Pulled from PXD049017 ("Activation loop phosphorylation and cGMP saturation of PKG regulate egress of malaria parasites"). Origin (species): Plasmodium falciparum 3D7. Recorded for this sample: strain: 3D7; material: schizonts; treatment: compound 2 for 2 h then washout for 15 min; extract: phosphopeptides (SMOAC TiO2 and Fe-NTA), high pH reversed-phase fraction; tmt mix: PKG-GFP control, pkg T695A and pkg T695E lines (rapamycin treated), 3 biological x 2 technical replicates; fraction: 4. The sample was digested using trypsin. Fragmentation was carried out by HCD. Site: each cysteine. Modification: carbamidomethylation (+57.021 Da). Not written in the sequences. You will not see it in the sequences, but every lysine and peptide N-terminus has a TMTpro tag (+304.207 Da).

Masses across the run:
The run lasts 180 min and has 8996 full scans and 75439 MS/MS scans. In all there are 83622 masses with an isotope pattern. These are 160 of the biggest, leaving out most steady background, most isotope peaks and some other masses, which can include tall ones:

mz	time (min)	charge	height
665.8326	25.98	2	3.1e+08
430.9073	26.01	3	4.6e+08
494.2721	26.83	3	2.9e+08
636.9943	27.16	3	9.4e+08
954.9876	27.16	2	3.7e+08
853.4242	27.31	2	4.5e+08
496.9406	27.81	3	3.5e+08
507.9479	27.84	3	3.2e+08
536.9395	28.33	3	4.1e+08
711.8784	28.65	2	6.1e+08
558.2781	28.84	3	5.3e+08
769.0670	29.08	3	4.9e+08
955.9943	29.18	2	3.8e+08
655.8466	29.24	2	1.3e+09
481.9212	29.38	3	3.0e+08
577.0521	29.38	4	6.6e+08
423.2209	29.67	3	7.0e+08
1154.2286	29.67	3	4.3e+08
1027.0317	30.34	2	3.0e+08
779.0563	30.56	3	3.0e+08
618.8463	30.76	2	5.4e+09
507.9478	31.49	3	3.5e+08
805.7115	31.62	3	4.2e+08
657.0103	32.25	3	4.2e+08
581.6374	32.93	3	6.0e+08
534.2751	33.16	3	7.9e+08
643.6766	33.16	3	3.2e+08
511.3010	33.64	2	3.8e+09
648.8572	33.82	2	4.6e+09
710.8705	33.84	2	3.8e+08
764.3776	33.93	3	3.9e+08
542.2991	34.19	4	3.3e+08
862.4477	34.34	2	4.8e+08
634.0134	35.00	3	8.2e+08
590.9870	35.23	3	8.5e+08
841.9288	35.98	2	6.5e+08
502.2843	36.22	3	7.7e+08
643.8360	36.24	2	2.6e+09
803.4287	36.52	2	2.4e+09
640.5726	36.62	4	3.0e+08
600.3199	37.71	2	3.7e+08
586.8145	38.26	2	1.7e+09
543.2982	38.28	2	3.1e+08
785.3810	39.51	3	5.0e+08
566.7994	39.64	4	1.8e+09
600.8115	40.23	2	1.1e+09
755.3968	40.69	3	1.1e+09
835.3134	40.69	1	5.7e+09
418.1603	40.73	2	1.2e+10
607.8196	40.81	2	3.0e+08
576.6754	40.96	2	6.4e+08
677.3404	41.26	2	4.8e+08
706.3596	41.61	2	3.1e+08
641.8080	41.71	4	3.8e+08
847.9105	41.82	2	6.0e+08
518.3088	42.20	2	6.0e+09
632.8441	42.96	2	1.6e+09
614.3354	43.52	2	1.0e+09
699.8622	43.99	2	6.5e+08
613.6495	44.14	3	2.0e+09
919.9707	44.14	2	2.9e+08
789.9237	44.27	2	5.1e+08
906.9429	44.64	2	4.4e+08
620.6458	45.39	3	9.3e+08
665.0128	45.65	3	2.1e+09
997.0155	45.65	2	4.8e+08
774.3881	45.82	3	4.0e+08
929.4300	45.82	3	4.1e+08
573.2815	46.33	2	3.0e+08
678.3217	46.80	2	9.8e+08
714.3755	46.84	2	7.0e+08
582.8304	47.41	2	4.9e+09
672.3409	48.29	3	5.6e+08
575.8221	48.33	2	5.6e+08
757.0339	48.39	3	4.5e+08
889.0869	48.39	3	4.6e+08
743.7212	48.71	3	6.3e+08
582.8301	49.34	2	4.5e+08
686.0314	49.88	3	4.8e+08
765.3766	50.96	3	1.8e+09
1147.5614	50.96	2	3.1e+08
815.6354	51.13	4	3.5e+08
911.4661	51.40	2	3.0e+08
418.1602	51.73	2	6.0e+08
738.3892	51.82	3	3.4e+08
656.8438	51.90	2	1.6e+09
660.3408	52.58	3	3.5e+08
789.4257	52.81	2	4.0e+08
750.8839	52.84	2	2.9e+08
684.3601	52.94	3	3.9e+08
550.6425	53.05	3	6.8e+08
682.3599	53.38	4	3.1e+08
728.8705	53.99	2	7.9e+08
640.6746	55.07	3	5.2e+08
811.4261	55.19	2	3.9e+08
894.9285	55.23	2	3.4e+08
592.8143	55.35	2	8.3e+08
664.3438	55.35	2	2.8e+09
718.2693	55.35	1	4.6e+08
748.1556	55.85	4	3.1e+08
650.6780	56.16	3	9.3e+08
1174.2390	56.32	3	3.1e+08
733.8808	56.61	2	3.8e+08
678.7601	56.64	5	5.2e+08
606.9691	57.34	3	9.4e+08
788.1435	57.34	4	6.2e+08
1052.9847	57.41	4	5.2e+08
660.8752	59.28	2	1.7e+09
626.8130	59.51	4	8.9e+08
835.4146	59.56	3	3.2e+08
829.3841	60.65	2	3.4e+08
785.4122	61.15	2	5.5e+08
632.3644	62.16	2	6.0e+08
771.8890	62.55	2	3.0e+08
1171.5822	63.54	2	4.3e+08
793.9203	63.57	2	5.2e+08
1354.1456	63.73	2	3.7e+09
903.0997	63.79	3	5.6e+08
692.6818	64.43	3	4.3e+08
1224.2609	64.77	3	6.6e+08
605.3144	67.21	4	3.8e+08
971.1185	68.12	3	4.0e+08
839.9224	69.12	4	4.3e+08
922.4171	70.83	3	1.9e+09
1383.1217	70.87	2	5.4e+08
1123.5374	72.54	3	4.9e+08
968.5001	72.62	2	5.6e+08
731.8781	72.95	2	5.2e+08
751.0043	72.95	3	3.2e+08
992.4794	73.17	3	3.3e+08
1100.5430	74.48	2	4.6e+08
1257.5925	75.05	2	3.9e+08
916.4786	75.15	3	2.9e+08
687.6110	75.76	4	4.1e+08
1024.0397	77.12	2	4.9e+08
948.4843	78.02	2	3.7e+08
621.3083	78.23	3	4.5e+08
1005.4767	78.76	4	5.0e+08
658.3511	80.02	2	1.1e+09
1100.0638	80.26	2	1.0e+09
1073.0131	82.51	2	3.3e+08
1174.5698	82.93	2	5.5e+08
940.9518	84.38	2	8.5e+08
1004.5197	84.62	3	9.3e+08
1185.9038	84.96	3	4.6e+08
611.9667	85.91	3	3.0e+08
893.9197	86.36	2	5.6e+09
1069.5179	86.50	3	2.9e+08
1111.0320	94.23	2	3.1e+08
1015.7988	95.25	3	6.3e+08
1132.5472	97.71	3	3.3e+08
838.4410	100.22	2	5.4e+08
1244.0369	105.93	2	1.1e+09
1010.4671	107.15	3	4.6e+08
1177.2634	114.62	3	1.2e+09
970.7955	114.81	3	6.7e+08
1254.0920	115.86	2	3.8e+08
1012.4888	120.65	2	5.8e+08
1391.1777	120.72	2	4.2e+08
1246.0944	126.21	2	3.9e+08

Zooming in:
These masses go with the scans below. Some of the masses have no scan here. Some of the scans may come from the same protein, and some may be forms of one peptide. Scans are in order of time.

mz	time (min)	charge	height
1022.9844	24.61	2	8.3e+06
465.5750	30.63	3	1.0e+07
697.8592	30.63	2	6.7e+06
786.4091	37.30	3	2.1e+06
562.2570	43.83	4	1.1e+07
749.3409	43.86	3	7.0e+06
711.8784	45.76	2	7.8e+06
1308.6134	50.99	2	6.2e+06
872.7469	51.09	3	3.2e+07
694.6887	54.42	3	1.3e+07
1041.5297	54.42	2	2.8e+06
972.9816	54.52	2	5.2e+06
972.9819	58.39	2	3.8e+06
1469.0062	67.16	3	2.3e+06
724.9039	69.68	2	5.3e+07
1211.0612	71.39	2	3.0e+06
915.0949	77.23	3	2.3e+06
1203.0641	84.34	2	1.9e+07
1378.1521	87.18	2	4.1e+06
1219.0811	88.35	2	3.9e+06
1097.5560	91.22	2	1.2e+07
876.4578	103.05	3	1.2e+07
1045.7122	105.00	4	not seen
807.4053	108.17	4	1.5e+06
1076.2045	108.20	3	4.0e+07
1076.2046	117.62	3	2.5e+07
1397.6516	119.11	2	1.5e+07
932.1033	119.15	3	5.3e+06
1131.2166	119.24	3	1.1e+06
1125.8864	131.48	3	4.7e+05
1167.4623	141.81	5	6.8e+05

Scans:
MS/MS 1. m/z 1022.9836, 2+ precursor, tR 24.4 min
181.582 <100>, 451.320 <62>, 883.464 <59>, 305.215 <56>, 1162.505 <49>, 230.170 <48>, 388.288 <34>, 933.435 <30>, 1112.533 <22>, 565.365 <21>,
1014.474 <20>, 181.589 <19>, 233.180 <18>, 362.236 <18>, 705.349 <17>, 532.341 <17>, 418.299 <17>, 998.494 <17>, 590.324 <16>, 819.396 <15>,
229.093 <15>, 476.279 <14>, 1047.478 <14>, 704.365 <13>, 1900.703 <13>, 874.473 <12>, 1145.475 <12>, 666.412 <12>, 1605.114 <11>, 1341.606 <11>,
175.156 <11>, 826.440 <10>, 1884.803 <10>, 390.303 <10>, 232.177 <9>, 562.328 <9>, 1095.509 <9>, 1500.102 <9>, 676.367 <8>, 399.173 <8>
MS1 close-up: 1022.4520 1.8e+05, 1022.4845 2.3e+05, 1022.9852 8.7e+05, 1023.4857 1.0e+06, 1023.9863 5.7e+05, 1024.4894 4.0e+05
Matched peaks:
451.320 → y1
565.365 → y2
666.412 → y3
826.440 → y4
883.464 → y5
998.494 → y6
1112.533 → y7
1341.606 → y9
362.236 → b1
476.279 → b2
590.324 → b3
704.365 → b4
819.396 → b5
933.435 → b6
1047.478 → b7
1162.505 → b8
1095.509 → y7-17
1145.475 → b8-17
562.328 → a3
676.367 → a4
1014.474 → precursor-17(2+)
229.093 → int NN
305.215 → tag ion
Putative peptide: GNNNN(deam)NNDGCTNK
Posterior probability: 80%
Runners-up: GNNNNN(deam)NDGCTNK (prob. 10%); GNNN(deam)NNNDGCTNK (prob. 10%)
Source protein: AP-4 complex subunit epsilon, putative (PF3D7_0904100, Q8I3A8)

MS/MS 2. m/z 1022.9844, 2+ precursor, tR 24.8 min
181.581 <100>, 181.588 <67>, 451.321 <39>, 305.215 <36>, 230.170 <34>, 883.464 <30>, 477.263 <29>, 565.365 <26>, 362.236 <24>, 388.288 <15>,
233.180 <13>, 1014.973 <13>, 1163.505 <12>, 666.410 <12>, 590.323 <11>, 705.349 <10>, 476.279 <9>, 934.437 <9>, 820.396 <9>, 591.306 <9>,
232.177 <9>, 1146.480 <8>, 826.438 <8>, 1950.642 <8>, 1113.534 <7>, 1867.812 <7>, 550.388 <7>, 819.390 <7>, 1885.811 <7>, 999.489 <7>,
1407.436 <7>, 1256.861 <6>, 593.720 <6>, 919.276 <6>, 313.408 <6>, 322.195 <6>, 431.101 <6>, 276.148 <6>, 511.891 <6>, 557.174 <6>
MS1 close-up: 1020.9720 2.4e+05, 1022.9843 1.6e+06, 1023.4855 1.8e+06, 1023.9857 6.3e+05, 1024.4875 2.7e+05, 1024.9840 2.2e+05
Matched peaks:
451.321 → y1
565.365 → y2
666.410 → y3
826.438 → y4
883.464 → y5
362.236 → b1
477.263 → b2
591.306 → b3
705.349 → b4
819.390 → b5
305.215 → tag ion
Putative peptide: GN(deam)NNNNNDGCTNK
Posterior probability: 60%
Runners-up: GNNN(deam)NNNDGCTNK (prob. 20%); GNN(deam)NNNNDGCTNK (prob. 15%)
Source protein: AP-4 complex subunit epsilon, putative (PF3D7_0904100, Q8I3A8)

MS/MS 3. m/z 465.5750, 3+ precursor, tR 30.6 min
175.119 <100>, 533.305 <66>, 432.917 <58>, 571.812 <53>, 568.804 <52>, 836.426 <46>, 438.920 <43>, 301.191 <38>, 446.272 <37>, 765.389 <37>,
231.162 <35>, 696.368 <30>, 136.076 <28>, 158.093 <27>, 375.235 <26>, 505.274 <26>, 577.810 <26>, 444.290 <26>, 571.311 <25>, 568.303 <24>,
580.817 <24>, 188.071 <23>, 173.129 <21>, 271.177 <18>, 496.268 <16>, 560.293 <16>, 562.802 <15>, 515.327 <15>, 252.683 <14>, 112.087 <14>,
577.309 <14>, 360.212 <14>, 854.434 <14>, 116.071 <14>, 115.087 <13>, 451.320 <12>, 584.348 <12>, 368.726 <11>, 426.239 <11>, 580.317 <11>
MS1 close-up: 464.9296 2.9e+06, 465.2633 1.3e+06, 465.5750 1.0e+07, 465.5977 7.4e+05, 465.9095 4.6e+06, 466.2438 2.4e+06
Matched peaks:
175.119 → y1
375.235 → y3
446.272 → y4
533.305 → y5
696.368 → y6
231.162 → b1(2+)
158.093 → y1-17
271.177 → y2-17
765.389 → y7-98
836.426 → y8-98
515.327 → b2-17
301.191 → b3-98(2+)
426.239 → b5-98(2+)
505.274 → b7-98(2+)
432.917 → precursor-98(3+)
112.087 → immonium R-17
136.076 → immonium Y
Putative peptide: RAS(ph)YSASIR
Posterior probability: 99%
Source protein: NE-rich protein (PF3D7_0723800, Q8IBL5)

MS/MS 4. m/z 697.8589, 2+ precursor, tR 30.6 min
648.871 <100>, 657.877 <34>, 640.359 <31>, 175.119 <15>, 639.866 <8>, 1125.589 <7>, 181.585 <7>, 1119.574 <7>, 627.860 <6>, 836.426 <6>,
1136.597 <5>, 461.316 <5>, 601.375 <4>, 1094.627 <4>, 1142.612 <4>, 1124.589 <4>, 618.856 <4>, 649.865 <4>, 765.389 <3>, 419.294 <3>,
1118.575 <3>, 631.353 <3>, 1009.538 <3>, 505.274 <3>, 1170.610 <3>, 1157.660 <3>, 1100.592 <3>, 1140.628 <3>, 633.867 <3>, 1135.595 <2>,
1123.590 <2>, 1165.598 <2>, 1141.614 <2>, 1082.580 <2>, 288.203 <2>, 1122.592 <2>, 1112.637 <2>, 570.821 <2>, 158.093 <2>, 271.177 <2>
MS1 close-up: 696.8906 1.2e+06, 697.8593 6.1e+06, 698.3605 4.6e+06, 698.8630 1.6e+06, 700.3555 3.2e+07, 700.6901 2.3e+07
Matched peaks:
175.119 → y1
288.203 → y2
461.316 → b1
158.093 → y1-17
271.177 → y2-17
765.389 → y7-98
836.426 → y8-98
601.375 → b3-98
1009.538 → b7-98
505.274 → b7-98(2+)
648.871 → precursor-98(2+)
Putative peptide: RAS(ph)YSASIR
Posterior probability: 50%
Runners-up: RASYSAS(ph)IR (prob. 25%); RASYS(ph)ASIR (prob. 20%)
Source protein: NE-rich protein (PF3D7_0723800, Q8IBL5)

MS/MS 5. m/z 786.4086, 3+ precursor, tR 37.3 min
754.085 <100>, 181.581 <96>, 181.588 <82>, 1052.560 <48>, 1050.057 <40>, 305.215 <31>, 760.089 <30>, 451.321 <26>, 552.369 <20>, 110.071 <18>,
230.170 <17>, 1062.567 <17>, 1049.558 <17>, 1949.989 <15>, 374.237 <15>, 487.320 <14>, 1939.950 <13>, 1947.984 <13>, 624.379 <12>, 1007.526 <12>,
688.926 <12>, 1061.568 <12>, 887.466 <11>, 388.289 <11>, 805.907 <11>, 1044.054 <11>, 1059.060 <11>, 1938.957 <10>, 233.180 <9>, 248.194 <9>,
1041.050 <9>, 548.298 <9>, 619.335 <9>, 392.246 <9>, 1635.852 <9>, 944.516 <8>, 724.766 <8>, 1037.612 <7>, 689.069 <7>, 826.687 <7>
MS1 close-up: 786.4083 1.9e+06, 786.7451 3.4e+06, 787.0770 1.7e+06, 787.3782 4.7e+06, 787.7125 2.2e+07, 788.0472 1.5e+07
Matched peaks:
451.321 → y1
552.369 → y2
1635.852 → y11
487.320 → b2-98
624.379 → b3-98
110.071 → immonium H
305.215 → tag ion
Putative peptide: S(ph)LHNEQVENRDVTK
Posterior probability: 90%
Source protein: AP-4 complex subunit epsilon, putative (PF3D7_0904100, Q8I3A8)

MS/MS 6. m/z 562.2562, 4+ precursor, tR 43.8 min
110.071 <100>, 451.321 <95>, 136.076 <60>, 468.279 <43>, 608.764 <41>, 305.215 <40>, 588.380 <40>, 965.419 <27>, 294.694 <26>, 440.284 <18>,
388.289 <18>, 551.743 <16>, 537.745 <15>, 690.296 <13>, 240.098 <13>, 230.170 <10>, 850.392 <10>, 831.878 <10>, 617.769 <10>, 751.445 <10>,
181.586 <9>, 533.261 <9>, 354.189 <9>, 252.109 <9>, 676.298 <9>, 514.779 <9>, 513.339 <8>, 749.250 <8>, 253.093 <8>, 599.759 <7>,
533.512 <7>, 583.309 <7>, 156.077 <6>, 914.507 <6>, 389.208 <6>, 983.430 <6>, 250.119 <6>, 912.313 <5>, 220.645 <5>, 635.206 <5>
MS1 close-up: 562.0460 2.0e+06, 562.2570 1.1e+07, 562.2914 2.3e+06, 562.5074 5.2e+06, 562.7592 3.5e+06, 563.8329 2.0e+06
Matched peaks:
451.321 → y1
588.380 → y2
294.694 → y2(2+)
751.445 → y3
914.507 → y4
514.779 → y5(2+)
583.309 → y6(2+)
389.208 → y6(3+)
468.279 → b1
983.430 → b6-98
617.769 → b8-98(2+)
440.284 → a1
252.109 → int HN
253.093 → int DH
110.071 → immonium H
136.076 → immonium Y
305.215 → tag ion
Putative peptide: YSS(ph)EDDHNYYHK
Posterior probability: 60%
Runners-up: YS(ph)SEDDHNYYHK (prob. 40%)
Source protein: Pre-mRNA-splicing factor 38 (PF3D7_1132600, Q8II38)

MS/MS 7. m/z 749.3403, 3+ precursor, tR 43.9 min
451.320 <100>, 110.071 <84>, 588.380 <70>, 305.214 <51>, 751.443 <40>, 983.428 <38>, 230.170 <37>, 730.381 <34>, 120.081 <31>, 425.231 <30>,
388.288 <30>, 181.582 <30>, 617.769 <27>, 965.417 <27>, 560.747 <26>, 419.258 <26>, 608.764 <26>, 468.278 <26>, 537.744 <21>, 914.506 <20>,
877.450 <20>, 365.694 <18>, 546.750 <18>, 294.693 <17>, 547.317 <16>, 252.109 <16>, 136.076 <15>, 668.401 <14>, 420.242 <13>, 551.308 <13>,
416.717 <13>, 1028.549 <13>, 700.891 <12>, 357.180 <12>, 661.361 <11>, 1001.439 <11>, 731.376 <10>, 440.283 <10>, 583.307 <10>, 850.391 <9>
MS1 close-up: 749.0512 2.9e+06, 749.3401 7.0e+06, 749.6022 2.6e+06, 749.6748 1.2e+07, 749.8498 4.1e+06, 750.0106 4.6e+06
Matched peaks:
451.320 → y1
588.380 → y2
294.693 → y2(2+)
751.443 → y3
914.506 → y4
1028.549 → y5
583.307 → y6(2+)
468.278 → b1
983.428 → b6-98
560.747 → b7-98(2+)
617.769 → b8-98(2+)
440.283 → a1
252.109 → int HN
110.071 → immonium H
136.076 → immonium Y
305.214 → tag ion
Putative peptide: YS(ph)SEDDHNYYHK
Posterior probability: 50%
Runners-up: YSS(ph)EDDHNYYHK (prob. 50%)
Source protein: Pre-mRNA-splicing factor 38 (PF3D7_1132600, Q8II38)

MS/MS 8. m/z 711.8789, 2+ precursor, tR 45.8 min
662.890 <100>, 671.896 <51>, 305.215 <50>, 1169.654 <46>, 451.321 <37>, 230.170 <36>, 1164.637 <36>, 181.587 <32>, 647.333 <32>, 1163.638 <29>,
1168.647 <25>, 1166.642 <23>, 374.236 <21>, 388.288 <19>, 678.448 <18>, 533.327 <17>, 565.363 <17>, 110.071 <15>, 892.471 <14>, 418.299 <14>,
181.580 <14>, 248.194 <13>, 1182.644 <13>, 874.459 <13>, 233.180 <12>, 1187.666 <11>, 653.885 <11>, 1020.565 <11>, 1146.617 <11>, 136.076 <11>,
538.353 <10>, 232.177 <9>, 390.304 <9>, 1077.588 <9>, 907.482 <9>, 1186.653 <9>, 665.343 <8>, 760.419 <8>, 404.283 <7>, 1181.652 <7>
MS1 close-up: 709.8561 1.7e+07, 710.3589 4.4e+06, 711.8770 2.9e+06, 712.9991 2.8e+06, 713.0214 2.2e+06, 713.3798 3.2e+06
Matched peaks:
451.321 → y1
565.363 → y2
418.299 → b1
533.327 → b2
907.482 → y6-98
760.419 → b5-98
874.459 → b6-98
390.304 → a1
662.890 → precursor-98(2+)
305.215 → tag ion
Putative peptide: LDGS(ph)TNK
Posterior probability: 65%
Runners-up: something unlisted (prob. 35%)

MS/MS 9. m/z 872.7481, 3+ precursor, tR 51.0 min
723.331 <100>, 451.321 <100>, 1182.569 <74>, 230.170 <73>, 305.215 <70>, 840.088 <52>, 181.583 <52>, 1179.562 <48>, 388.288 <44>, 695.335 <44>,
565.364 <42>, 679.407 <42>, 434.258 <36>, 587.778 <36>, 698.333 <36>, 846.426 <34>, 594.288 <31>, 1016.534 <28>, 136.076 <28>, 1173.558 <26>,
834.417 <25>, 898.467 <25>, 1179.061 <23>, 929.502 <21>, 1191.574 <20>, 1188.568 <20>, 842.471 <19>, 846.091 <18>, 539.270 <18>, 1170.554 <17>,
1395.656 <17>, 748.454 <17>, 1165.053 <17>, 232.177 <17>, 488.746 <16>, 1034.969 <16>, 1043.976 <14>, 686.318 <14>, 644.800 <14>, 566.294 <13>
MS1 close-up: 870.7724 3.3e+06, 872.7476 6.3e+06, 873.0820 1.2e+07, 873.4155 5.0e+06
Matched peaks:
451.321 → y1
565.364 → y2
679.407 → y3
842.471 → y4
929.502 → y5
1016.534 → y6
434.258 → b1
594.288 → b2
723.331 → b3
488.746 → b5(2+)
898.467 → y13-98(2+)
587.778 → b7-98(2+)
644.800 → b8-98(2+)
566.294 → a2
695.335 → a3
840.088 → precursor-98(3+)
136.076 → immonium Y
305.215 → tag ion
Putative peptide: ECEPRES(ph)NTLSSYNNK
Posterior probability: 99%
Source protein: NE-rich protein (PF3D7_0723800, Q8IBL5)

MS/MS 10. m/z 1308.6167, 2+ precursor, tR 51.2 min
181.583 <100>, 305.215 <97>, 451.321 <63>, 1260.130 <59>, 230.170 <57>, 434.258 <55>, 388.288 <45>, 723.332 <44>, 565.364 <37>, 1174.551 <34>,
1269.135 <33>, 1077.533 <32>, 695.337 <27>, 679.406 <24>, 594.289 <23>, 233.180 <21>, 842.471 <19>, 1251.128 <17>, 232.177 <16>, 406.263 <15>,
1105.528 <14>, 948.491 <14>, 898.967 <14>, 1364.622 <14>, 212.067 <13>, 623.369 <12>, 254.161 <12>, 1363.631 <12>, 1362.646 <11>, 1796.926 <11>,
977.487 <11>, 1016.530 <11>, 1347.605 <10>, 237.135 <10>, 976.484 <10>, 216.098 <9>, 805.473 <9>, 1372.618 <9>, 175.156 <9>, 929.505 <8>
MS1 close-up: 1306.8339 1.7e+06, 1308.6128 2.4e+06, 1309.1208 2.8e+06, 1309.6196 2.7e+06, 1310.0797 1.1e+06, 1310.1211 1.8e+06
Same neutral mass as scan 9, in a different charge state and at about the same time. Shared peaks include that scan's b2, b3, y1, y2, y3, y4, y5 and y6.
Matched peaks:
451.321 → y1
565.364 → y2
679.406 → y3
842.471 → y4
929.505 → y5
1016.530 → y6
434.258 → b1
594.289 → b2
723.332 → b3
976.484 → b5
1105.528 → b6
1174.551 → b7-98
406.263 → a1
695.337 → a3
948.491 → a5
1077.533 → a6
305.215 → tag ion
977.487 → b5 isotope
Putative peptide: ECEPRES(ph)NTLSSYNNK
Posterior probability: 65%
Runners-up: ECEPRESNT(ph)LSSYNNK (prob. 30%)
Source protein: NE-rich protein (PF3D7_0723800, Q8IBL5)

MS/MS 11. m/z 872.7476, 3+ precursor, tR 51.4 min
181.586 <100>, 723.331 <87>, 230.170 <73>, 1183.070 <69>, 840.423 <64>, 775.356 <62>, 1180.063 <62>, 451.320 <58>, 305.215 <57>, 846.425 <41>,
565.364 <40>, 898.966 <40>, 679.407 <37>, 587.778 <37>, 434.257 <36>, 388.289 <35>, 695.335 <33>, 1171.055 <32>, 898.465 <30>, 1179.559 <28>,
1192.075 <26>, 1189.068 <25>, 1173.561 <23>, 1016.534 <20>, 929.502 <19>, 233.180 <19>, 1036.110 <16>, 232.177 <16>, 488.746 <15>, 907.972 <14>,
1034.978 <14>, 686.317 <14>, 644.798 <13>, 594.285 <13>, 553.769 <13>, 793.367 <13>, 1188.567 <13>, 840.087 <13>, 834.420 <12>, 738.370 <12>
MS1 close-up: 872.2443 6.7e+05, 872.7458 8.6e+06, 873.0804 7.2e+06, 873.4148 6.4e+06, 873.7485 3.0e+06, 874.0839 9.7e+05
Same precursor as scan 9 and at about the same time. Recurring here: that scan's b2, b3, b5(2+), y1, y2, y3, y5 and y6.
Matched peaks:
451.320 → y1
565.364 → y2
679.407 → y3
929.502 → y5
1016.534 → y6
434.257 → b1
594.285 → b2
723.331 → b3
488.746 → b5(2+)
898.465 → y13-98(2+)
587.778 → b7-98(2+)
644.798 → b8-98(2+)
695.335 → a3
840.087 → precursor-98(3+)
305.215 → tag ion
898.966 → y13-98(2+) isotope
Putative peptide: ECEPRES(ph)NTLSSYNNK
Posterior probability: 99%
Source protein: NE-rich protein (PF3D7_0723800, Q8IBL5)

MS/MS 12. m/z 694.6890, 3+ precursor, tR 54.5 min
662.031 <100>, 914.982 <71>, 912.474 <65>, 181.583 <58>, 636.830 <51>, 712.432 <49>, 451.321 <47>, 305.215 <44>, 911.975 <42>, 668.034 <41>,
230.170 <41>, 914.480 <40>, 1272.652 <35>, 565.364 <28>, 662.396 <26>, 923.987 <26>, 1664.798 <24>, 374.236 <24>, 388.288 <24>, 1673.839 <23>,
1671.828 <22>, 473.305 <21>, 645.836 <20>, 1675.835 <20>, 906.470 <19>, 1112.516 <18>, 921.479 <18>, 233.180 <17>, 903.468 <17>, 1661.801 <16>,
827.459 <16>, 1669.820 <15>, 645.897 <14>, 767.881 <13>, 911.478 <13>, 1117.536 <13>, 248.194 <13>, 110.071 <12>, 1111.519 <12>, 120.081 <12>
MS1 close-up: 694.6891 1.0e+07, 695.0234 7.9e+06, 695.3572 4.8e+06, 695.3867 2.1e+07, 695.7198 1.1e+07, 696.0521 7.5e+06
Matched peaks:
451.321 → y1
565.364 → y2
712.432 → y3
827.459 → y4
473.305 → b2-98
1272.652 → b9-98
636.830 → b9-98(2+)
662.031 → precursor-98(3+)
120.081 → immonium F
305.215 → tag ion
Putative peptide: S(ph)VQREEAADFNK
Posterior probability: 90%
Source protein: AP-4 complex subunit epsilon, putative (PF3D7_0904100, Q8I3A8)

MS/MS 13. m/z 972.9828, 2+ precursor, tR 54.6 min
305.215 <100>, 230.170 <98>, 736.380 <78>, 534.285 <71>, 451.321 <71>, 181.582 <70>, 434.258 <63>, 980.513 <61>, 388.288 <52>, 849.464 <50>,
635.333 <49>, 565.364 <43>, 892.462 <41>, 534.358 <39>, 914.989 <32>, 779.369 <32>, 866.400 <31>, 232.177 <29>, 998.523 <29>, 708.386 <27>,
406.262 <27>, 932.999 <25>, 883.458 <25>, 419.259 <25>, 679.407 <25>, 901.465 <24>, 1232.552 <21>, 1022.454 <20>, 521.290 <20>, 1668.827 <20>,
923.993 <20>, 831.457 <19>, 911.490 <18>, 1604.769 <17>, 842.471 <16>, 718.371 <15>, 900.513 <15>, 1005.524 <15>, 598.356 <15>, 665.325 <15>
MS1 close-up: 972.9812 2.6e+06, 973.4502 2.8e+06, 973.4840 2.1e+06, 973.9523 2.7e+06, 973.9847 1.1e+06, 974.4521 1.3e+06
Relative to scan 11, the neutral mass is about 671.27 Da lighter. Shared peaks include scan 11's b1, y1, y2 and y3.
Matched peaks:
451.321 → y1
565.364 → y2
679.407 → y3
842.471 → y4
434.258 → b1
521.290 → b2
635.333 → b3
736.380 → b4
849.464 → b5
911.490 → y5-98
998.523 → y6-98
718.371 → b4-18
831.457 → b5-18
1005.524 → b7-98
406.262 → a1
708.386 → a4
923.993 → precursor-98(2+)
305.215 → tag ion
Putative peptide: ESNTLSS(ph)YNNK
Posterior probability: 95%
Source protein: NE-rich protein (PF3D7_0723800, Q8IBL5)

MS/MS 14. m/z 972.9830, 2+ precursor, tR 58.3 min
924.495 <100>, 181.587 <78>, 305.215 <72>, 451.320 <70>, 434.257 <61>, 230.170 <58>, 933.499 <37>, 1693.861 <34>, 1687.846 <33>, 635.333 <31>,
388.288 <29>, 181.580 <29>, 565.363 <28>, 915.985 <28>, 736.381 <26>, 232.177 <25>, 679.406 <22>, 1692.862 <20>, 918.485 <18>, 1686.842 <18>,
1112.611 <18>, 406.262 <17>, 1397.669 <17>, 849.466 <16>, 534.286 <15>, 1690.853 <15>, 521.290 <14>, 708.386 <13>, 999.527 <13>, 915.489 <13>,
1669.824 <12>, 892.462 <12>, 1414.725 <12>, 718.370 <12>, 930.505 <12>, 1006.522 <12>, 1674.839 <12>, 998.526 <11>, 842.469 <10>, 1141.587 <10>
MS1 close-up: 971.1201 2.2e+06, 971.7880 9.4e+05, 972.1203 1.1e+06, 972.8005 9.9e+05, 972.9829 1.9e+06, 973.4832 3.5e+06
The same precursor as scan 13, but 4 min later. A modification may sit on another residue here, which would move the fragments between the two sites. Shared peaks include scan 13's b2, b3, b4, b5, y1, y2, y3 and y4.
Matched peaks:
451.320 → y1
565.363 → y2
679.406 → y3
842.469 → y4
434.257 → b1
521.290 → b2
635.333 → b3
736.381 → b4
849.466 → b5
998.526 → y6-98
718.370 → b4-18
918.485 → b6-98
406.262 → a1
708.386 → a4
305.215 → tag ion
999.527 → y6-98 isotope
Putative peptide: ESNTLS(ph)SYNNK
Posterior probability: 75%
Runners-up: ESNTLSS(ph)YNNK (prob. 25%)
Source protein: NE-rich protein (PF3D7_0723800, Q8IBL5)

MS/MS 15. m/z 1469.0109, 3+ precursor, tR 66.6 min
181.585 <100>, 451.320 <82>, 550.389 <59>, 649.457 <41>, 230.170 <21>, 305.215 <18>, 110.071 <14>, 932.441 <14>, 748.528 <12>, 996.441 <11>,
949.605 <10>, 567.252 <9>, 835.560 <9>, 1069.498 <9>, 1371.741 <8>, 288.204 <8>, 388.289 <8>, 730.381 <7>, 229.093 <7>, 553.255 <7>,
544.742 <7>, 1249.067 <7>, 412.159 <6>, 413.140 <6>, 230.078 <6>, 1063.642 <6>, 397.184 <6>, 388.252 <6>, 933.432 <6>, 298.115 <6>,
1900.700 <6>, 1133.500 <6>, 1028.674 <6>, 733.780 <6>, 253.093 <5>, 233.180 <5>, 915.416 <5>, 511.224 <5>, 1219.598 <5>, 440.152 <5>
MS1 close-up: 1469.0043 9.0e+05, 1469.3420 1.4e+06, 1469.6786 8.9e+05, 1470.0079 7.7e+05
Matched peaks: none
Putative peptide: unknown

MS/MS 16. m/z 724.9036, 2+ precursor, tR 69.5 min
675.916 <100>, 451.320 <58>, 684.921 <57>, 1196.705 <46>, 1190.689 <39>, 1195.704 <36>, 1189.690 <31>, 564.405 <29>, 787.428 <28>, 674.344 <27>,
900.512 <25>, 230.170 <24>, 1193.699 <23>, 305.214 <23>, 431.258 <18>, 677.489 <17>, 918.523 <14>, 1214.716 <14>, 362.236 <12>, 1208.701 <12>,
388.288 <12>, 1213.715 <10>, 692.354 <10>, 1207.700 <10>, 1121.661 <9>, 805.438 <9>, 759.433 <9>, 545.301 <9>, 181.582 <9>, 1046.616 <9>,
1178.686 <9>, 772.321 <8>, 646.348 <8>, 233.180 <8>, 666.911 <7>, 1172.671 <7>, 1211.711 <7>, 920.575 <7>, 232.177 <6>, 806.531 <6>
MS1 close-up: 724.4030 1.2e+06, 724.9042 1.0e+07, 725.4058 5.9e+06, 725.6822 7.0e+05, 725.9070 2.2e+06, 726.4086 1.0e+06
Matched peaks:
451.320 → y1
564.405 → y2
677.489 → y3
806.531 → y4
920.575 → y5
362.236 → b1
772.321 → b4
431.258 → b2-98
545.301 → b3-98
674.344 → b4-98
787.428 → b5-98
900.512 → b6-98
675.916 → precursor-98(2+)
305.214 → tag ion
Putative peptide: GS(ph)NELLK
Posterior probability: 99%
Source protein: Uncharacterized protein (PF3D7_1346500, A0A5K1K8P9)

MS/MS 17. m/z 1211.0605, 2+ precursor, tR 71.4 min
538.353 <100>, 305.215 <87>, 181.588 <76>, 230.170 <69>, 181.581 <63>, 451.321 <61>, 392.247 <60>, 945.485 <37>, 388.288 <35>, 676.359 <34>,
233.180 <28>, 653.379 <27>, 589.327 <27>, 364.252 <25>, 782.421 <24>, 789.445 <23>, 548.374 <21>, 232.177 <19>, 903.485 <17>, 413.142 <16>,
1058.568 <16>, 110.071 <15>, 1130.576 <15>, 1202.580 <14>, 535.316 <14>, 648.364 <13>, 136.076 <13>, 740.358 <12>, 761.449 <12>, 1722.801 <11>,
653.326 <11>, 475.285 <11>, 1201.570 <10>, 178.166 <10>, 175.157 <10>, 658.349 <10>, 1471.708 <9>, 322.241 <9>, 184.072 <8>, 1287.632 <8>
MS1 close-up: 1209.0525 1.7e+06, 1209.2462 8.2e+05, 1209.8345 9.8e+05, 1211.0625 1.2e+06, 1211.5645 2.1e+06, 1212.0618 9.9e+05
Matched peaks:
451.321 → y1
538.353 → y2
653.379 → y3
782.421 → y4
945.485 → y5
1058.568 → y6
1287.632 → y8
392.247 → b1
653.326 → b3
740.358 → b4
475.285 → b2-64
589.327 → b3-64
676.359 → b4-64
789.445 → b5-64
903.485 → b6-64
364.252 → a1
136.076 → immonium Y
305.215 → tag ion
Putative peptide: SM(ox)NSLNS(ph)NDIYEDSK
Posterior probability: 85%
Runners-up: SM(ox)NS(ph)LNSNDIYEDSK (prob. 15%)
Source protein: Eukaryotic translation initiation factor 4E, putative (PF3D7_0111800, B9ZSJ0)

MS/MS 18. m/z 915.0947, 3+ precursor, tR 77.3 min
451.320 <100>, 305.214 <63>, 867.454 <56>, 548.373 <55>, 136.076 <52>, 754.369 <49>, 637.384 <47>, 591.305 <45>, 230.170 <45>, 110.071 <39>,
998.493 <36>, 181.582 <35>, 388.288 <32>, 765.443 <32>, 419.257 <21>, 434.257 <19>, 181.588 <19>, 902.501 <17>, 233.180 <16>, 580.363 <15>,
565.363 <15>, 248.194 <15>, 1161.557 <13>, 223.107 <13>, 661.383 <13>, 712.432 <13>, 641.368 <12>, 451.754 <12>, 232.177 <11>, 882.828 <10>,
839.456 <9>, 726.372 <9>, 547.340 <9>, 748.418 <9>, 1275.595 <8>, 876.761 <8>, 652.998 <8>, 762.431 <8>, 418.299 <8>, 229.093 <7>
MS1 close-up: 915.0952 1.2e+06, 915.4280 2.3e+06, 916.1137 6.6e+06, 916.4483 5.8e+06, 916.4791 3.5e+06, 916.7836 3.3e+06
Matched peaks:
451.320 → y1
580.363 → y2
637.384 → y3
765.443 → y4
902.501 → y5
451.754 → y5(2+)
419.257 → b1
591.305 → b3
754.369 → b4
867.454 → b5
998.493 → b6
1161.557 → b7
1275.595 → b8
748.418 → y4-17
726.372 → a4
839.456 → a5
229.093 → int NN
110.071 → immonium H
136.076 → immonium Y
305.214 → tag ion
Putative peptide: NGDYLMYNNGLS(ph)DHQGEK
Posterior probability: 99%
Source protein: NE-rich protein (PF3D7_0723800, Q8IBL5)

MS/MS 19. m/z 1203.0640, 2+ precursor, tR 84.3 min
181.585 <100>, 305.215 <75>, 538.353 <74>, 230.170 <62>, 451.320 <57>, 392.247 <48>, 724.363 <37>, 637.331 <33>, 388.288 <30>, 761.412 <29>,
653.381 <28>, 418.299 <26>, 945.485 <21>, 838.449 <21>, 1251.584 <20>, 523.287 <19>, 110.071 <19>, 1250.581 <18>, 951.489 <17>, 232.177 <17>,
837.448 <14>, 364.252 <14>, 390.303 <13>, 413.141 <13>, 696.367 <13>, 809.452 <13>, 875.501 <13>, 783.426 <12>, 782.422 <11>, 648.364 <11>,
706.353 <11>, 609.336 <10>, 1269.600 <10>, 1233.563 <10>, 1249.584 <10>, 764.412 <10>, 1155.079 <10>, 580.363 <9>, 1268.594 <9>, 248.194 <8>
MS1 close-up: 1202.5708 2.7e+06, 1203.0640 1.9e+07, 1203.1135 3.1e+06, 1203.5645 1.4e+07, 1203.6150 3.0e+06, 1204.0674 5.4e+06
Compared with scan 17, the neutral mass is about 15.99 Da lighter. Recurring here: scan 17's b1, y1, y2, y3, y4 and y5. Moved by the same mass: that scan's b3 to 637.331, b4 to 724.363.
Matched peaks:
451.320 → y1
538.353 → y2
653.381 → y3
782.422 → y4
945.485 → y5
392.247 → b1
523.287 → b2
637.331 → b3
724.363 → b4
837.448 → b5
951.489 → b6
764.412 → y4-18
706.353 → b4-18
1249.584 → b9-98
364.252 → a1
609.336 → a3
696.367 → a4
809.452 → a5
305.215 → tag ion
Putative peptide: SMNSLNS(ph)NDIYEDSK
Posterior probability: 99%
Source protein: Eukaryotic translation initiation factor 4E, putative (PF3D7_0111800, B9ZSJ0)

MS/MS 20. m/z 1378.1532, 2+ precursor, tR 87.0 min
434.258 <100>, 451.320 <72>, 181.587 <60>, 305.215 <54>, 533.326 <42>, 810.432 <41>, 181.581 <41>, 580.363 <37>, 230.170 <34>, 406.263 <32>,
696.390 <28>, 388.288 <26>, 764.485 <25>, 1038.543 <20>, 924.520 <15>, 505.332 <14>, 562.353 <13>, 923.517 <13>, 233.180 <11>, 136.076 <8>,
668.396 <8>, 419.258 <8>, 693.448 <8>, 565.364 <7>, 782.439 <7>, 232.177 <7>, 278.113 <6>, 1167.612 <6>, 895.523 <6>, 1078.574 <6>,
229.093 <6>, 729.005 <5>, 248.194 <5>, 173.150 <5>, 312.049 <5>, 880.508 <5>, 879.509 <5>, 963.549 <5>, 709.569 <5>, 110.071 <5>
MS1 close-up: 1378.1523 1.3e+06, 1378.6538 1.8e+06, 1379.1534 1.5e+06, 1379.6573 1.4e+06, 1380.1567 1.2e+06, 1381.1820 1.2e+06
Matched peaks:
451.320 → y1
580.363 → y2
693.448 → y3
764.485 → y4
879.509 → y5
434.258 → b1
533.326 → b2
696.390 → b3
810.432 → b4
923.517 → b5
1038.543 → b6
562.353 → y2-18
406.263 → a1
505.332 → a2
668.396 → a3
782.439 → a4
895.523 → a5
278.113 → int YN
136.076 → immonium Y
305.215 → tag ion
880.508 → y5 isotope
924.520 → b5 isotope
Putative peptide: EVYNIDQGQNDDT(ph)DAIEK
Posterior probability: 99%
Source protein: AP-4 complex subunit epsilon, putative (PF3D7_0904100, Q8I3A8)

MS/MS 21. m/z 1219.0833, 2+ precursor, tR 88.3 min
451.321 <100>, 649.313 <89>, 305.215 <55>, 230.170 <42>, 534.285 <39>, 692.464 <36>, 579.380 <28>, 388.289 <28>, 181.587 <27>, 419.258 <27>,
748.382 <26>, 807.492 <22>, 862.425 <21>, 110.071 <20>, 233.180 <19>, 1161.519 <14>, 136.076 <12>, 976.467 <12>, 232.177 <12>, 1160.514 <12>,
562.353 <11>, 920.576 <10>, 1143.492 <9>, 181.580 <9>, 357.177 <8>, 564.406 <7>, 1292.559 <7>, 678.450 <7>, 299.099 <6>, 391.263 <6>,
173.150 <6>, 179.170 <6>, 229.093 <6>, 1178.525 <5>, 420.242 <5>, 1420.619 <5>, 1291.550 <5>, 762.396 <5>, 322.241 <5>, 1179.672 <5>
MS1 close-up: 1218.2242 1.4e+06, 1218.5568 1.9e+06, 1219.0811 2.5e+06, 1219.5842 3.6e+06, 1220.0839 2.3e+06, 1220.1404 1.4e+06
Matched peaks:
451.321 → y1
579.380 → y2
692.464 → y3
807.492 → y4
920.576 → y5
1179.672 → y7
419.258 → b1
534.285 → b2
649.313 → b3
748.382 → b4
862.425 → b5
976.467 → b6
562.353 → y2-17
1160.514 → b8-98
1291.550 → b9-98
391.263 → a1
229.093 → int NN
357.177 → int QID
305.215 → tag ion
1161.519 → b8-98 isotope
1292.559 → b9-98 isotope
Putative peptide: NDDVNNS(ph)DMQIDLQK
Posterior probability: 99%
Source protein: AP-4 complex subunit epsilon, putative (PF3D7_0904100, Q8I3A8)

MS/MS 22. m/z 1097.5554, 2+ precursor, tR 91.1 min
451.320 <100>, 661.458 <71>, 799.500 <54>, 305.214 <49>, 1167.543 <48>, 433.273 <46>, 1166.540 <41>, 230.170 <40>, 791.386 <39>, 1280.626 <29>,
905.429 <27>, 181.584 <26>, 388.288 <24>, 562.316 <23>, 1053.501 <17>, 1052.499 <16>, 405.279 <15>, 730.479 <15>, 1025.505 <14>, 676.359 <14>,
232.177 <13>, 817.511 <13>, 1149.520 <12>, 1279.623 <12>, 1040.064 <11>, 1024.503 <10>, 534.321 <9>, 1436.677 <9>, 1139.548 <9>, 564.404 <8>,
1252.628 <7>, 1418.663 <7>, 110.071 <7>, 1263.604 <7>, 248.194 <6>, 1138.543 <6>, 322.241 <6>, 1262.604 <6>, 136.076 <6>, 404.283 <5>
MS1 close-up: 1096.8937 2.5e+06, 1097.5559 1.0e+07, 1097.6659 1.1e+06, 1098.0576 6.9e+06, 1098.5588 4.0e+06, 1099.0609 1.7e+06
Matched peaks:
451.320 → y1
564.404 → y2
661.458 → y3
433.273 → b1
562.316 → b2
676.359 → b3
791.386 → b4
905.429 → b5
1052.499 → b6
1166.540 → b7
1279.623 → b8
730.479 → y4-98
817.511 → y5-98
1149.520 → b7-17
1262.604 → b8-17
405.279 → a1
534.321 → a2
1024.503 → a6
1138.543 → a7
305.214 → tag ion
1053.501 → b6 isotope
1167.543 → b7 isotope
1263.604 → b8-17 isotope
Putative peptide: QENDNFNISS(ph)PLK
Posterior probability: 95%
Source protein: NE-rich protein (PF3D7_0723800, Q8IBL5)

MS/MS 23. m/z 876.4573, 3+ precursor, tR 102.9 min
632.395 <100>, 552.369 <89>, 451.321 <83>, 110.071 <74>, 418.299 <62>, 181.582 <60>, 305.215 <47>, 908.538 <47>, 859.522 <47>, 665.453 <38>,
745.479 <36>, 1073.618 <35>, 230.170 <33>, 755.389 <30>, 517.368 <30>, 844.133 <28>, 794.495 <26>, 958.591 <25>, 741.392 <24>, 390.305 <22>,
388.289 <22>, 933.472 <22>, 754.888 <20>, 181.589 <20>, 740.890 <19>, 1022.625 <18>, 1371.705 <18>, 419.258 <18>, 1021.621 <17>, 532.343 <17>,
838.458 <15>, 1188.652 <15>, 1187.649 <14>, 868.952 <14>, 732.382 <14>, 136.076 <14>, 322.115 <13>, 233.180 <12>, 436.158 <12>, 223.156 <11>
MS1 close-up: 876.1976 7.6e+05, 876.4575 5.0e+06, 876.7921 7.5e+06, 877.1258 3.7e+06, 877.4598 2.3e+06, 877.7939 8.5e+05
Matched peaks:
451.321 → y1
552.369 → y2
665.453 → y3
794.495 → y4
908.538 → y5
1021.621 → y6
418.299 → b1
517.368 → b2
632.395 → b3
745.479 → b4
859.522 → b5
958.591 → b6
1073.618 → b7
1371.705 → b10-98
754.888 → b11-98(2+)
390.305 → a1
110.071 → immonium H
305.215 → tag ion
755.389 → b11-98(2+) isotope
1022.625 → y6 isotope
Putative peptide: LVDINVDNS(ph)DHLNEITK
Posterior probability: 99%
Source protein: AP-4 complex subunit epsilon, putative (PF3D7_0904100, Q8I3A8)

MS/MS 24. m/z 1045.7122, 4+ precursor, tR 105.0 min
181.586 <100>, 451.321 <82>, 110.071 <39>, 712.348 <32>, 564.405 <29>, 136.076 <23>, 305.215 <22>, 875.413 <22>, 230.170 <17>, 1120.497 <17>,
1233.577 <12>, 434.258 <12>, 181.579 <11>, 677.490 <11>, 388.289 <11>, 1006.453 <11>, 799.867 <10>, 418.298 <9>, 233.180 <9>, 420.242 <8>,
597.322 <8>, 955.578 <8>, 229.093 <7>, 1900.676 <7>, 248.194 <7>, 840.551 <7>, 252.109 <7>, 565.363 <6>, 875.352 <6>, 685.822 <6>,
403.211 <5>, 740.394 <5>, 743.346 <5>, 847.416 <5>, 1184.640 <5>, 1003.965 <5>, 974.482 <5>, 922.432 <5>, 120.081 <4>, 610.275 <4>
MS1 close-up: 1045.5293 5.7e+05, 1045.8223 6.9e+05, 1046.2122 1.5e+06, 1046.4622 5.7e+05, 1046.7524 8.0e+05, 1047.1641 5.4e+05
Matched peaks:
451.321 → y1
564.405 → y2
677.490 → y3
840.551 → y4
955.578 → y5
1184.640 → y7
434.258 → b1
597.322 → b2
712.348 → b3
875.413 → b4
1006.453 → b5
1120.497 → b6
1233.577 → b7
685.822 → b8(2+)
799.867 → b10(2+)
847.416 → a4
229.093 → int NN
252.109 → int HN
110.071 → immonium H
136.076 → immonium Y
305.215 → tag ion
Putative peptide: EYDYMNLHNNMLS(ph)EEM(ox)QSDNHNDDYIIK
Posterior probability: 35%
Runners-up: EYDYMNLHNNM(ox)LS(ph)EEMQSDNHNDDYIIK (prob. 35%); EYDYMNLHNNM(ox)LSEEMQS(ph)DNHNDDYIIK (prob. 30%)
Source protein: NE-rich protein (PF3D7_0723800, Q8IBL5)

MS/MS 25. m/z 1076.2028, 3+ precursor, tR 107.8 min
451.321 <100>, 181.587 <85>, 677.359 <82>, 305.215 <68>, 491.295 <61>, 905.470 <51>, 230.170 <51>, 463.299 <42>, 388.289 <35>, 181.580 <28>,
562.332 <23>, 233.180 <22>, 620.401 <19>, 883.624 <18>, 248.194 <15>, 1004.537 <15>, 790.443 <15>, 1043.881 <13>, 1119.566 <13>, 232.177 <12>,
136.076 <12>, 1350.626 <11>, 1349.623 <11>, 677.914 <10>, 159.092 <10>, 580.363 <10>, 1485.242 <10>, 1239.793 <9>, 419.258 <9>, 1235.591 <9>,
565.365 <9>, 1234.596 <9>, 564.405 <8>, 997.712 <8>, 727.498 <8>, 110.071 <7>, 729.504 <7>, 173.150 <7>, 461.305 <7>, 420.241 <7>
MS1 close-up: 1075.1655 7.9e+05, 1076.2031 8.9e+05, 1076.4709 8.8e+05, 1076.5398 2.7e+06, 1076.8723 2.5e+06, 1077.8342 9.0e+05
Matched peaks:
451.321 → y1
883.624 → y2
1239.793 → y5
620.401 → y5(2+)
677.914 → y6(2+)
491.295 → b1
562.332 → b2
677.359 → b3
790.443 → b4
905.470 → b5
1004.537 → b6
1119.566 → b7
1234.596 → b8
1349.623 → b9
463.299 → a1
159.092 → immonium W
305.215 → tag ion
1235.591 → b8 isotope
1350.626 → b9 isotope
Putative peptide: WADIDVDDDES(ph)INDNEIKK
Posterior probability: 99%
Source protein: Eukaryotic translation initiation factor 3 subunit G (PF3D7_0815600, Q8IAZ3)

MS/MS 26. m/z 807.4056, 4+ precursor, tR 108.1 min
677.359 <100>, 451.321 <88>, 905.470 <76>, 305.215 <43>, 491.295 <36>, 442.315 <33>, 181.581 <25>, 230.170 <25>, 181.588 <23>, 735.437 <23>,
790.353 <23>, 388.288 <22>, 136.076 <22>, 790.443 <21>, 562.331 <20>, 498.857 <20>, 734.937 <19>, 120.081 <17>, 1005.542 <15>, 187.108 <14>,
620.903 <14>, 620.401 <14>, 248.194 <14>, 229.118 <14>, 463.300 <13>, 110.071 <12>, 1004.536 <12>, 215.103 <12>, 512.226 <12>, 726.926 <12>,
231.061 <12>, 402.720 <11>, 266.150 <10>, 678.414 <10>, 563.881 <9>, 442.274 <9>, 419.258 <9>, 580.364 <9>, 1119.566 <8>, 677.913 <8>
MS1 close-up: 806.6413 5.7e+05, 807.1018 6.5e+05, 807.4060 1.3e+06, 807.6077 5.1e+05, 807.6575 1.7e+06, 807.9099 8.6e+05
Same neutral mass as scan 25, in a different charge state and at about the same time. Recurring here: that scan's b3, b4, b5, b6, b7, y1, y5(2+) and y6(2+).
Matched peaks:
451.321 → y1
442.315 → y2(2+)
498.857 → y3(2+)
620.401 → y5(2+)
677.913 → y6(2+)
734.937 → y7(2+)
491.295 → b1
562.331 → b2
677.359 → b3
790.443 → b4
905.470 → b5
1004.536 → b6
1119.566 → b7
1005.542 → y12-98(2+)
463.300 → a1
187.108 → int DV-28
215.103 → int DV
229.118 → int DI
231.061 → int DD
305.215 → tag ion
620.903 → y5(2+) isotope
678.414 → y6(2+) isotope
735.437 → y7(2+) isotope
Putative peptide: WADIDVDDDES(ph)INDNEIKK
Posterior probability: 99%
Source protein: Eukaryotic translation initiation factor 3 subunit G (PF3D7_0815600, Q8IAZ3)

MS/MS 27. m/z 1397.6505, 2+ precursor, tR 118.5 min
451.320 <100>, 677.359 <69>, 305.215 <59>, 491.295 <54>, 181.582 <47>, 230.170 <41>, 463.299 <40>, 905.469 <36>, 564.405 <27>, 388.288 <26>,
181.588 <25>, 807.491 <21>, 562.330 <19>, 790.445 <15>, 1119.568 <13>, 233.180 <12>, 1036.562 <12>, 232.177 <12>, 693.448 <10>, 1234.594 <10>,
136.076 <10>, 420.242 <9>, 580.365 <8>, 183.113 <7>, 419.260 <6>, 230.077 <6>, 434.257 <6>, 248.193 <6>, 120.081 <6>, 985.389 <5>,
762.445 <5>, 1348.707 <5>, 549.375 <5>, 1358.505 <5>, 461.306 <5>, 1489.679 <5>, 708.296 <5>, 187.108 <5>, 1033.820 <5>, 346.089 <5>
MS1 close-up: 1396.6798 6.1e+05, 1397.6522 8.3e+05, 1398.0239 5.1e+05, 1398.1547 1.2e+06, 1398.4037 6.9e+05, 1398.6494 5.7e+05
Compared with scan 25, the neutral mass is about 432.30 Da lighter. The peaks in common include scan 25's b1, b2, b3, b4, b5, b7, b8 and y1. Moved by the same mass: that scan's y5 to 807.491 (y4 here).
Matched peaks:
451.320 → y1
564.405 → y2
693.448 → y3
807.491 → y4
1036.562 → y6
491.295 → b1
562.330 → b2
677.359 → b3
790.445 → b4
905.469 → b5
1119.568 → b7
1234.594 → b8
463.299 → a1
762.445 → a4
230.077 → int ND
346.089 → int DDD
305.215 → tag ion
Putative peptide: WADIDVDDDES(ph)INDNEIK
Posterior probability: 99%
Source protein: Eukaryotic translation initiation factor 3 subunit G (PF3D7_0815600, Q8IAZ3)

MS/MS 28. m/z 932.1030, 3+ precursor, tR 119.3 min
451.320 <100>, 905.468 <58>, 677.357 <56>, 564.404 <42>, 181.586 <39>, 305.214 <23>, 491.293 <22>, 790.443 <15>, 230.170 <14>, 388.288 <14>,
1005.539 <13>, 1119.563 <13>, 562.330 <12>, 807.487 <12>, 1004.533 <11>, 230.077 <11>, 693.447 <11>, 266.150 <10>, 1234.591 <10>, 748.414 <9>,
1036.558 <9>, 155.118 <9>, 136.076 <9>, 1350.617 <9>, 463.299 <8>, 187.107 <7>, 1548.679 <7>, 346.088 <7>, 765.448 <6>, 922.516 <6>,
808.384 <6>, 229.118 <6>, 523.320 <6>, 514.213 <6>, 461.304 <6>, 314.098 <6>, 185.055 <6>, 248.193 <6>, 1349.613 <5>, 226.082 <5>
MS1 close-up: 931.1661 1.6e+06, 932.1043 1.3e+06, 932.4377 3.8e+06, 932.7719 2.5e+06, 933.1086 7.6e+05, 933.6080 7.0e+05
Same neutral mass as scan 27, at another charge. Recurring here: that scan's b5, b7, b8, y1, y2, y3, y4 and y6.
Matched peaks:
451.320 → y1
564.404 → y2
693.447 → y3
807.487 → y4
922.516 → y5
1036.558 → y6
491.293 → b1
562.330 → b2
677.357 → b3
790.443 → b4
905.468 → b5
1004.533 → b6
1119.563 → b7
1234.591 → b8
1349.613 → b9
463.299 → a1
229.118 → int DI
230.077 → int ND
346.088 → int DDD
305.214 → tag ion
1005.539 → b6 isotope
1350.617 → b9 isotope
Putative peptide: WADIDVDDDES(ph)INDNEIK
Posterior probability: 99%
Source protein: Eukaryotic translation initiation factor 3 subunit G (PF3D7_0815600, Q8IAZ3)

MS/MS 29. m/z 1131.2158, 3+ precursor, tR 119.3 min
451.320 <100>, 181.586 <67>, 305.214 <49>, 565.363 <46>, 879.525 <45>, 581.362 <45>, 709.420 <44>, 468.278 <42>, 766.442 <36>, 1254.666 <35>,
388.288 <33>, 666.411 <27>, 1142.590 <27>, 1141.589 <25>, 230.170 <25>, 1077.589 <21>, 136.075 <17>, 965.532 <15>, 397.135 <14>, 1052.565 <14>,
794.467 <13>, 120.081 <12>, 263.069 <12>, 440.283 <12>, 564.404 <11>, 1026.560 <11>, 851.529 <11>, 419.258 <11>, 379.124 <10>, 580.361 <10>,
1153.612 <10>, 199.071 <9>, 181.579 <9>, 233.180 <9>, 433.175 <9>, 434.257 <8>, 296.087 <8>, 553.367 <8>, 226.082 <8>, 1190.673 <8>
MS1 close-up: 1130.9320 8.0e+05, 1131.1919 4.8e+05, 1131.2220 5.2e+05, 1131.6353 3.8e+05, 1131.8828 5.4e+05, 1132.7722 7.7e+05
Matched peaks:
451.320 → y1
565.363 → y2
666.411 → y3
794.467 → y4
965.532 → y6
1052.565 → y7
1153.612 → y8
468.278 → b1
581.362 → b2
709.420 → b3
766.442 → b4
879.525 → b5
1026.560 → b6
1141.589 → b7
1254.666 → b8
1077.589 → b7-64
1190.673 → b8-64
440.283 → a1
553.367 → a2
851.529 → a5
263.069 → int M(ox)D
433.175 → int GIM(ox)D
136.075 → immonium Y
305.214 → tag ion
1142.590 → b7 isotope
Putative peptide: YIQGIM(ox)DIES(ph)DTEQITTSGNQTNK via the M+1 peak
Posterior probability: 50%
Runners-up: YIQGIM(ox)DIESDTEQIT(ph)TSGNQTNK via the M+1 peak (prob. 25%); YIQGIM(ox)DIESDT(ph)EQITTSGNQTNK via the M+1 peak (prob. 20%)
Source protein: Uncharacterized protein (PF3D7_1346500, A0A5K1K8P9)

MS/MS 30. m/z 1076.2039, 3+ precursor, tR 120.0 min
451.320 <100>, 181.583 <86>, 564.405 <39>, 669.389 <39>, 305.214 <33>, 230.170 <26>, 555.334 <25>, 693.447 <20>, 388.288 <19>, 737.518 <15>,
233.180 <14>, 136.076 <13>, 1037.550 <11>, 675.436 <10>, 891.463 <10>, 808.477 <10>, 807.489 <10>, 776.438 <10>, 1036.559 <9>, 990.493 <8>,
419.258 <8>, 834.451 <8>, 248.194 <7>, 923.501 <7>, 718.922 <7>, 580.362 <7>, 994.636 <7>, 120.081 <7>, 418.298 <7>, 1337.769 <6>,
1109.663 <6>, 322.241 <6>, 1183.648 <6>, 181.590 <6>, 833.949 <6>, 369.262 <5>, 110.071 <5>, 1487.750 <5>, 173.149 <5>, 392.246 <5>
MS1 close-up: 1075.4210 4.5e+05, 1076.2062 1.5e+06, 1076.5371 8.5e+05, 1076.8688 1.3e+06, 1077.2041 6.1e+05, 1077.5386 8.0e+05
Compared with scan 28, this peptide measures about 432.30 Da heavier. Recurring here: that scan's y1, y2, y3, y4 and y6. Shifted by that mass: scan 28's b2 to 994.636 (b3 here), b3 to 1109.663 (b4 here), b5 to 1337.769 (b6 here).
Matched peaks:
451.320 → y1
564.405 → y2
693.447 → y3
807.489 → y4
1036.559 → y6
737.518 → b1
369.262 → b1(2+)
994.636 → b3
1109.663 → b4
555.334 → b4(2+)
1337.769 → b6
669.389 → b6(2+)
718.922 → b7(2+)
776.438 → b8(2+)
833.949 → b9(2+)
891.463 → b10(2+)
675.436 → y3-18
990.493 → b12-98(2+)
305.214 → tag ion
834.451 → b9(2+) isotope
Putative peptide: KWADIDVDDDES(ph)INDNEIK
Posterior probability: 99%
Source protein: Eukaryotic translation initiation factor 3 subunit G (PF3D7_0815600, Q8IAZ3)

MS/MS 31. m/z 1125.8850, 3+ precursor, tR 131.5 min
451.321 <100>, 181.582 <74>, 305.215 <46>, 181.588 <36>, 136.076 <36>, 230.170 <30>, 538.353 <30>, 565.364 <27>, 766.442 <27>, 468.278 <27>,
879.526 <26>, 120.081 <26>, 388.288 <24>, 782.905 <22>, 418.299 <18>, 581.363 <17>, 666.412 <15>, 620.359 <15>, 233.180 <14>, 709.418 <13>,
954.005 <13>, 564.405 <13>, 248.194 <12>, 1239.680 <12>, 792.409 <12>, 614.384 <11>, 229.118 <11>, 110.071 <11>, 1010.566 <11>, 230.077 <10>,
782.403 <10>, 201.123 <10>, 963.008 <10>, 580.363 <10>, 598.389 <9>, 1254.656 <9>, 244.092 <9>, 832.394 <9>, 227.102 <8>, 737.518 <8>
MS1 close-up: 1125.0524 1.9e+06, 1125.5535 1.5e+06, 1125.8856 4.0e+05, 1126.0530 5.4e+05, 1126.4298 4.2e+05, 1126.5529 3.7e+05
Matched peaks:
451.321 → y1
565.364 → y2
666.412 → y3
1254.656 → y9
468.278 → b1
581.363 → b2
709.418 → b3
766.442 → b4
879.526 → b5
1010.566 → b6
136.076 → immonium Y
305.215 → tag ion
Putative peptide: YIQGIMDIES(ph)DTEQITTSGNQTNK via the M+1 peak
Posterior probability: 50%
Runners-up: YIQGIMDIESDT(ph)EQITTSGNQTNK via the M+1 peak (prob. 20%); YIQGIMDIESDTEQITTS(ph)GNQTNK via the M+1 peak (prob. 10%); YIQGIMDIESDTEQITT(ph)SGNQTNK via the M+1 peak (prob. 5%); something unlisted (prob. 15%)
Source protein: Uncharacterized protein (PF3D7_1346500, A0A5K1K8P9)

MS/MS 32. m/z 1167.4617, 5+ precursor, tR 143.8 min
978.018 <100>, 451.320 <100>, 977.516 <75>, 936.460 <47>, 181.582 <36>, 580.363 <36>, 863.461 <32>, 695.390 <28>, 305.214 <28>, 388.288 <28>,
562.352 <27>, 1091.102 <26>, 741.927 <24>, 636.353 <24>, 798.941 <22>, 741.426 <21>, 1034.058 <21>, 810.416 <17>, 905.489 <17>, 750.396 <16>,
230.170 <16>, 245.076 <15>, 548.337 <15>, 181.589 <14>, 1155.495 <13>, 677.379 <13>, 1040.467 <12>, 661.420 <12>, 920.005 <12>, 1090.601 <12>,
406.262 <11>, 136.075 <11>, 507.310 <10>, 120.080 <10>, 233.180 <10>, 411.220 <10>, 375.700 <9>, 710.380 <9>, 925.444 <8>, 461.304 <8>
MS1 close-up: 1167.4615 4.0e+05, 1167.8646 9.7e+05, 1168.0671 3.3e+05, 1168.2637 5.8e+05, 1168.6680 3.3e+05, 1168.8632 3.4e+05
Matched peaks: none
Putative peptide: no reliable match

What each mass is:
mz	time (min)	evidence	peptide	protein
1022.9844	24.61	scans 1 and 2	GNNNN(deam)NNDGCTNK (site uncertain)	AP-4 complex subunit epsilon, putative (Q8I3A8)
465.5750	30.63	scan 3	RAS(ph)YSASIR	NE-rich protein (Q8IBL5)
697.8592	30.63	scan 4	RAS(ph)YSASIR (site uncertain)	NE-rich protein (Q8IBL5)
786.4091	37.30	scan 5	S(ph)LHNEQVENRDVTK	AP-4 complex subunit epsilon, putative (Q8I3A8)
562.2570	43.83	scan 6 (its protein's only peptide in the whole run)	YSS(ph)EDDHNYYHK (site uncertain)	Pre-mRNA-splicing factor 38 (Q8II38) (rests on one peptide)
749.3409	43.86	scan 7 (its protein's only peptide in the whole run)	YS(ph)SEDDHNYYHK (site uncertain)	Pre-mRNA-splicing factor 38 (Q8II38) (rests on one peptide)
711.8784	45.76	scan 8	LDGS(ph)TNK (uncertain)	-
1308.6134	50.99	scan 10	ECEPRES(ph)NTLSSYNNK (site uncertain)	NE-rich protein (Q8IBL5)
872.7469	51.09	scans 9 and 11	ECEPRES(ph)NTLSSYNNK	NE-rich protein (Q8IBL5)
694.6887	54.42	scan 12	S(ph)VQREEAADFNK	AP-4 complex subunit epsilon, putative (Q8I3A8)
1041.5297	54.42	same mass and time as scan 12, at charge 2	S(ph)VQREEAADFNK	AP-4 complex subunit epsilon, putative (Q8I3A8)
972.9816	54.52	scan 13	ESNTLSS(ph)YNNK	NE-rich protein (Q8IBL5)
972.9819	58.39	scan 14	ESNTLS(ph)SYNNK (site uncertain)	NE-rich protein (Q8IBL5)
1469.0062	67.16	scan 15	not assigned	-
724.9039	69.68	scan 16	GS(ph)NELLK	Uncharacterized protein (A0A5K1K8P9)
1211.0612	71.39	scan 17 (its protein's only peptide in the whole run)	SM(ox)NSLNS(ph)NDIYEDSK (site uncertain)	Eukaryotic translation initiation factor 4E, putative (B9ZSJ0) (rests on one peptide)
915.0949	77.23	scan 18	NGDYLMYNNGLS(ph)DHQGEK	NE-rich protein (Q8IBL5)
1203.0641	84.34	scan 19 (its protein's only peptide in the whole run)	SMNSLNS(ph)NDIYEDSK	Eukaryotic translation initiation factor 4E, putative (B9ZSJ0) (rests on one peptide)
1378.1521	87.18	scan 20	EVYNIDQGQNDDT(ph)DAIEK	AP-4 complex subunit epsilon, putative (Q8I3A8)
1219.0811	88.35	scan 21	NDDVNNS(ph)DMQIDLQK	AP-4 complex subunit epsilon, putative (Q8I3A8)
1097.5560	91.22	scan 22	QENDNFNISS(ph)PLK	NE-rich protein (Q8IBL5)
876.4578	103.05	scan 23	LVDINVDNS(ph)DHLNEITK	AP-4 complex subunit epsilon, putative (Q8I3A8)
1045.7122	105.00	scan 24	EYDYMNLHNNMLS(ph)EEM(ox)QSDNHNDDYIIK (site uncertain)	NE-rich protein (Q8IBL5)
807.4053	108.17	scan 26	WADIDVDDDES(ph)INDNEIKK	Eukaryotic translation initiation factor 3 subunit G (Q8IAZ3)
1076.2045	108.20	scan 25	WADIDVDDDES(ph)INDNEIKK	Eukaryotic translation initiation factor 3 subunit G (Q8IAZ3)
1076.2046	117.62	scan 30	KWADIDVDDDES(ph)INDNEIK	Eukaryotic translation initiation factor 3 subunit G (Q8IAZ3)
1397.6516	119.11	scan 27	WADIDVDDDES(ph)INDNEIK	Eukaryotic translation initiation factor 3 subunit G (Q8IAZ3)
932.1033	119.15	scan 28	WADIDVDDDES(ph)INDNEIK	Eukaryotic translation initiation factor 3 subunit G (Q8IAZ3)
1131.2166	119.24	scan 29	YIQGIM(ox)DIES(ph)DTEQITTSGNQTNK via the M+1 peak (site uncertain)	Uncharacterized protein (A0A5K1K8P9)
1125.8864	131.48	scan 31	YIQGIMDIES(ph)DTEQITTSGNQTNK via the M+1 peak (site uncertain)	Uncharacterized protein (A0A5K1K8P9)
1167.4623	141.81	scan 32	not assigned	-

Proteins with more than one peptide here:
- Scans 1, 2, 5, 12, 20, 21 and 23: 6 peptides of AP-4 complex subunit epsilon, putative (PF3D7_0904100, Q8I3A8). These scans cover residues 596-610, 874-891, 960-971, 1212-1225 and 1232-1261 of its 1388 residues.
- Scans 3, 4, 9, 10, 11, 13, 14, 18, 22 and 24: 6 peptides of NE-rich protein (PF3D7_0723800, Q8IBL5). These scans cover residues 601-628, 848-856, 1274-1289, 1524-1541 and 1765-1777 of its 2190 residues.
- Scans 16, 29 and 31: 2 peptides of Uncharacterized protein (PF3D7_1346500, A0A5K1K8P9). These scans cover residues 18-24 and 292-315 of its 595 residues.
- Scans 25, 26, 27, 28 and 30: 3 peptides of Eukaryotic translation initiation factor 3 subunit G (PF3D7_0815600, Q8IAZ3). These scans cover residues 7-26 of its 268 residues.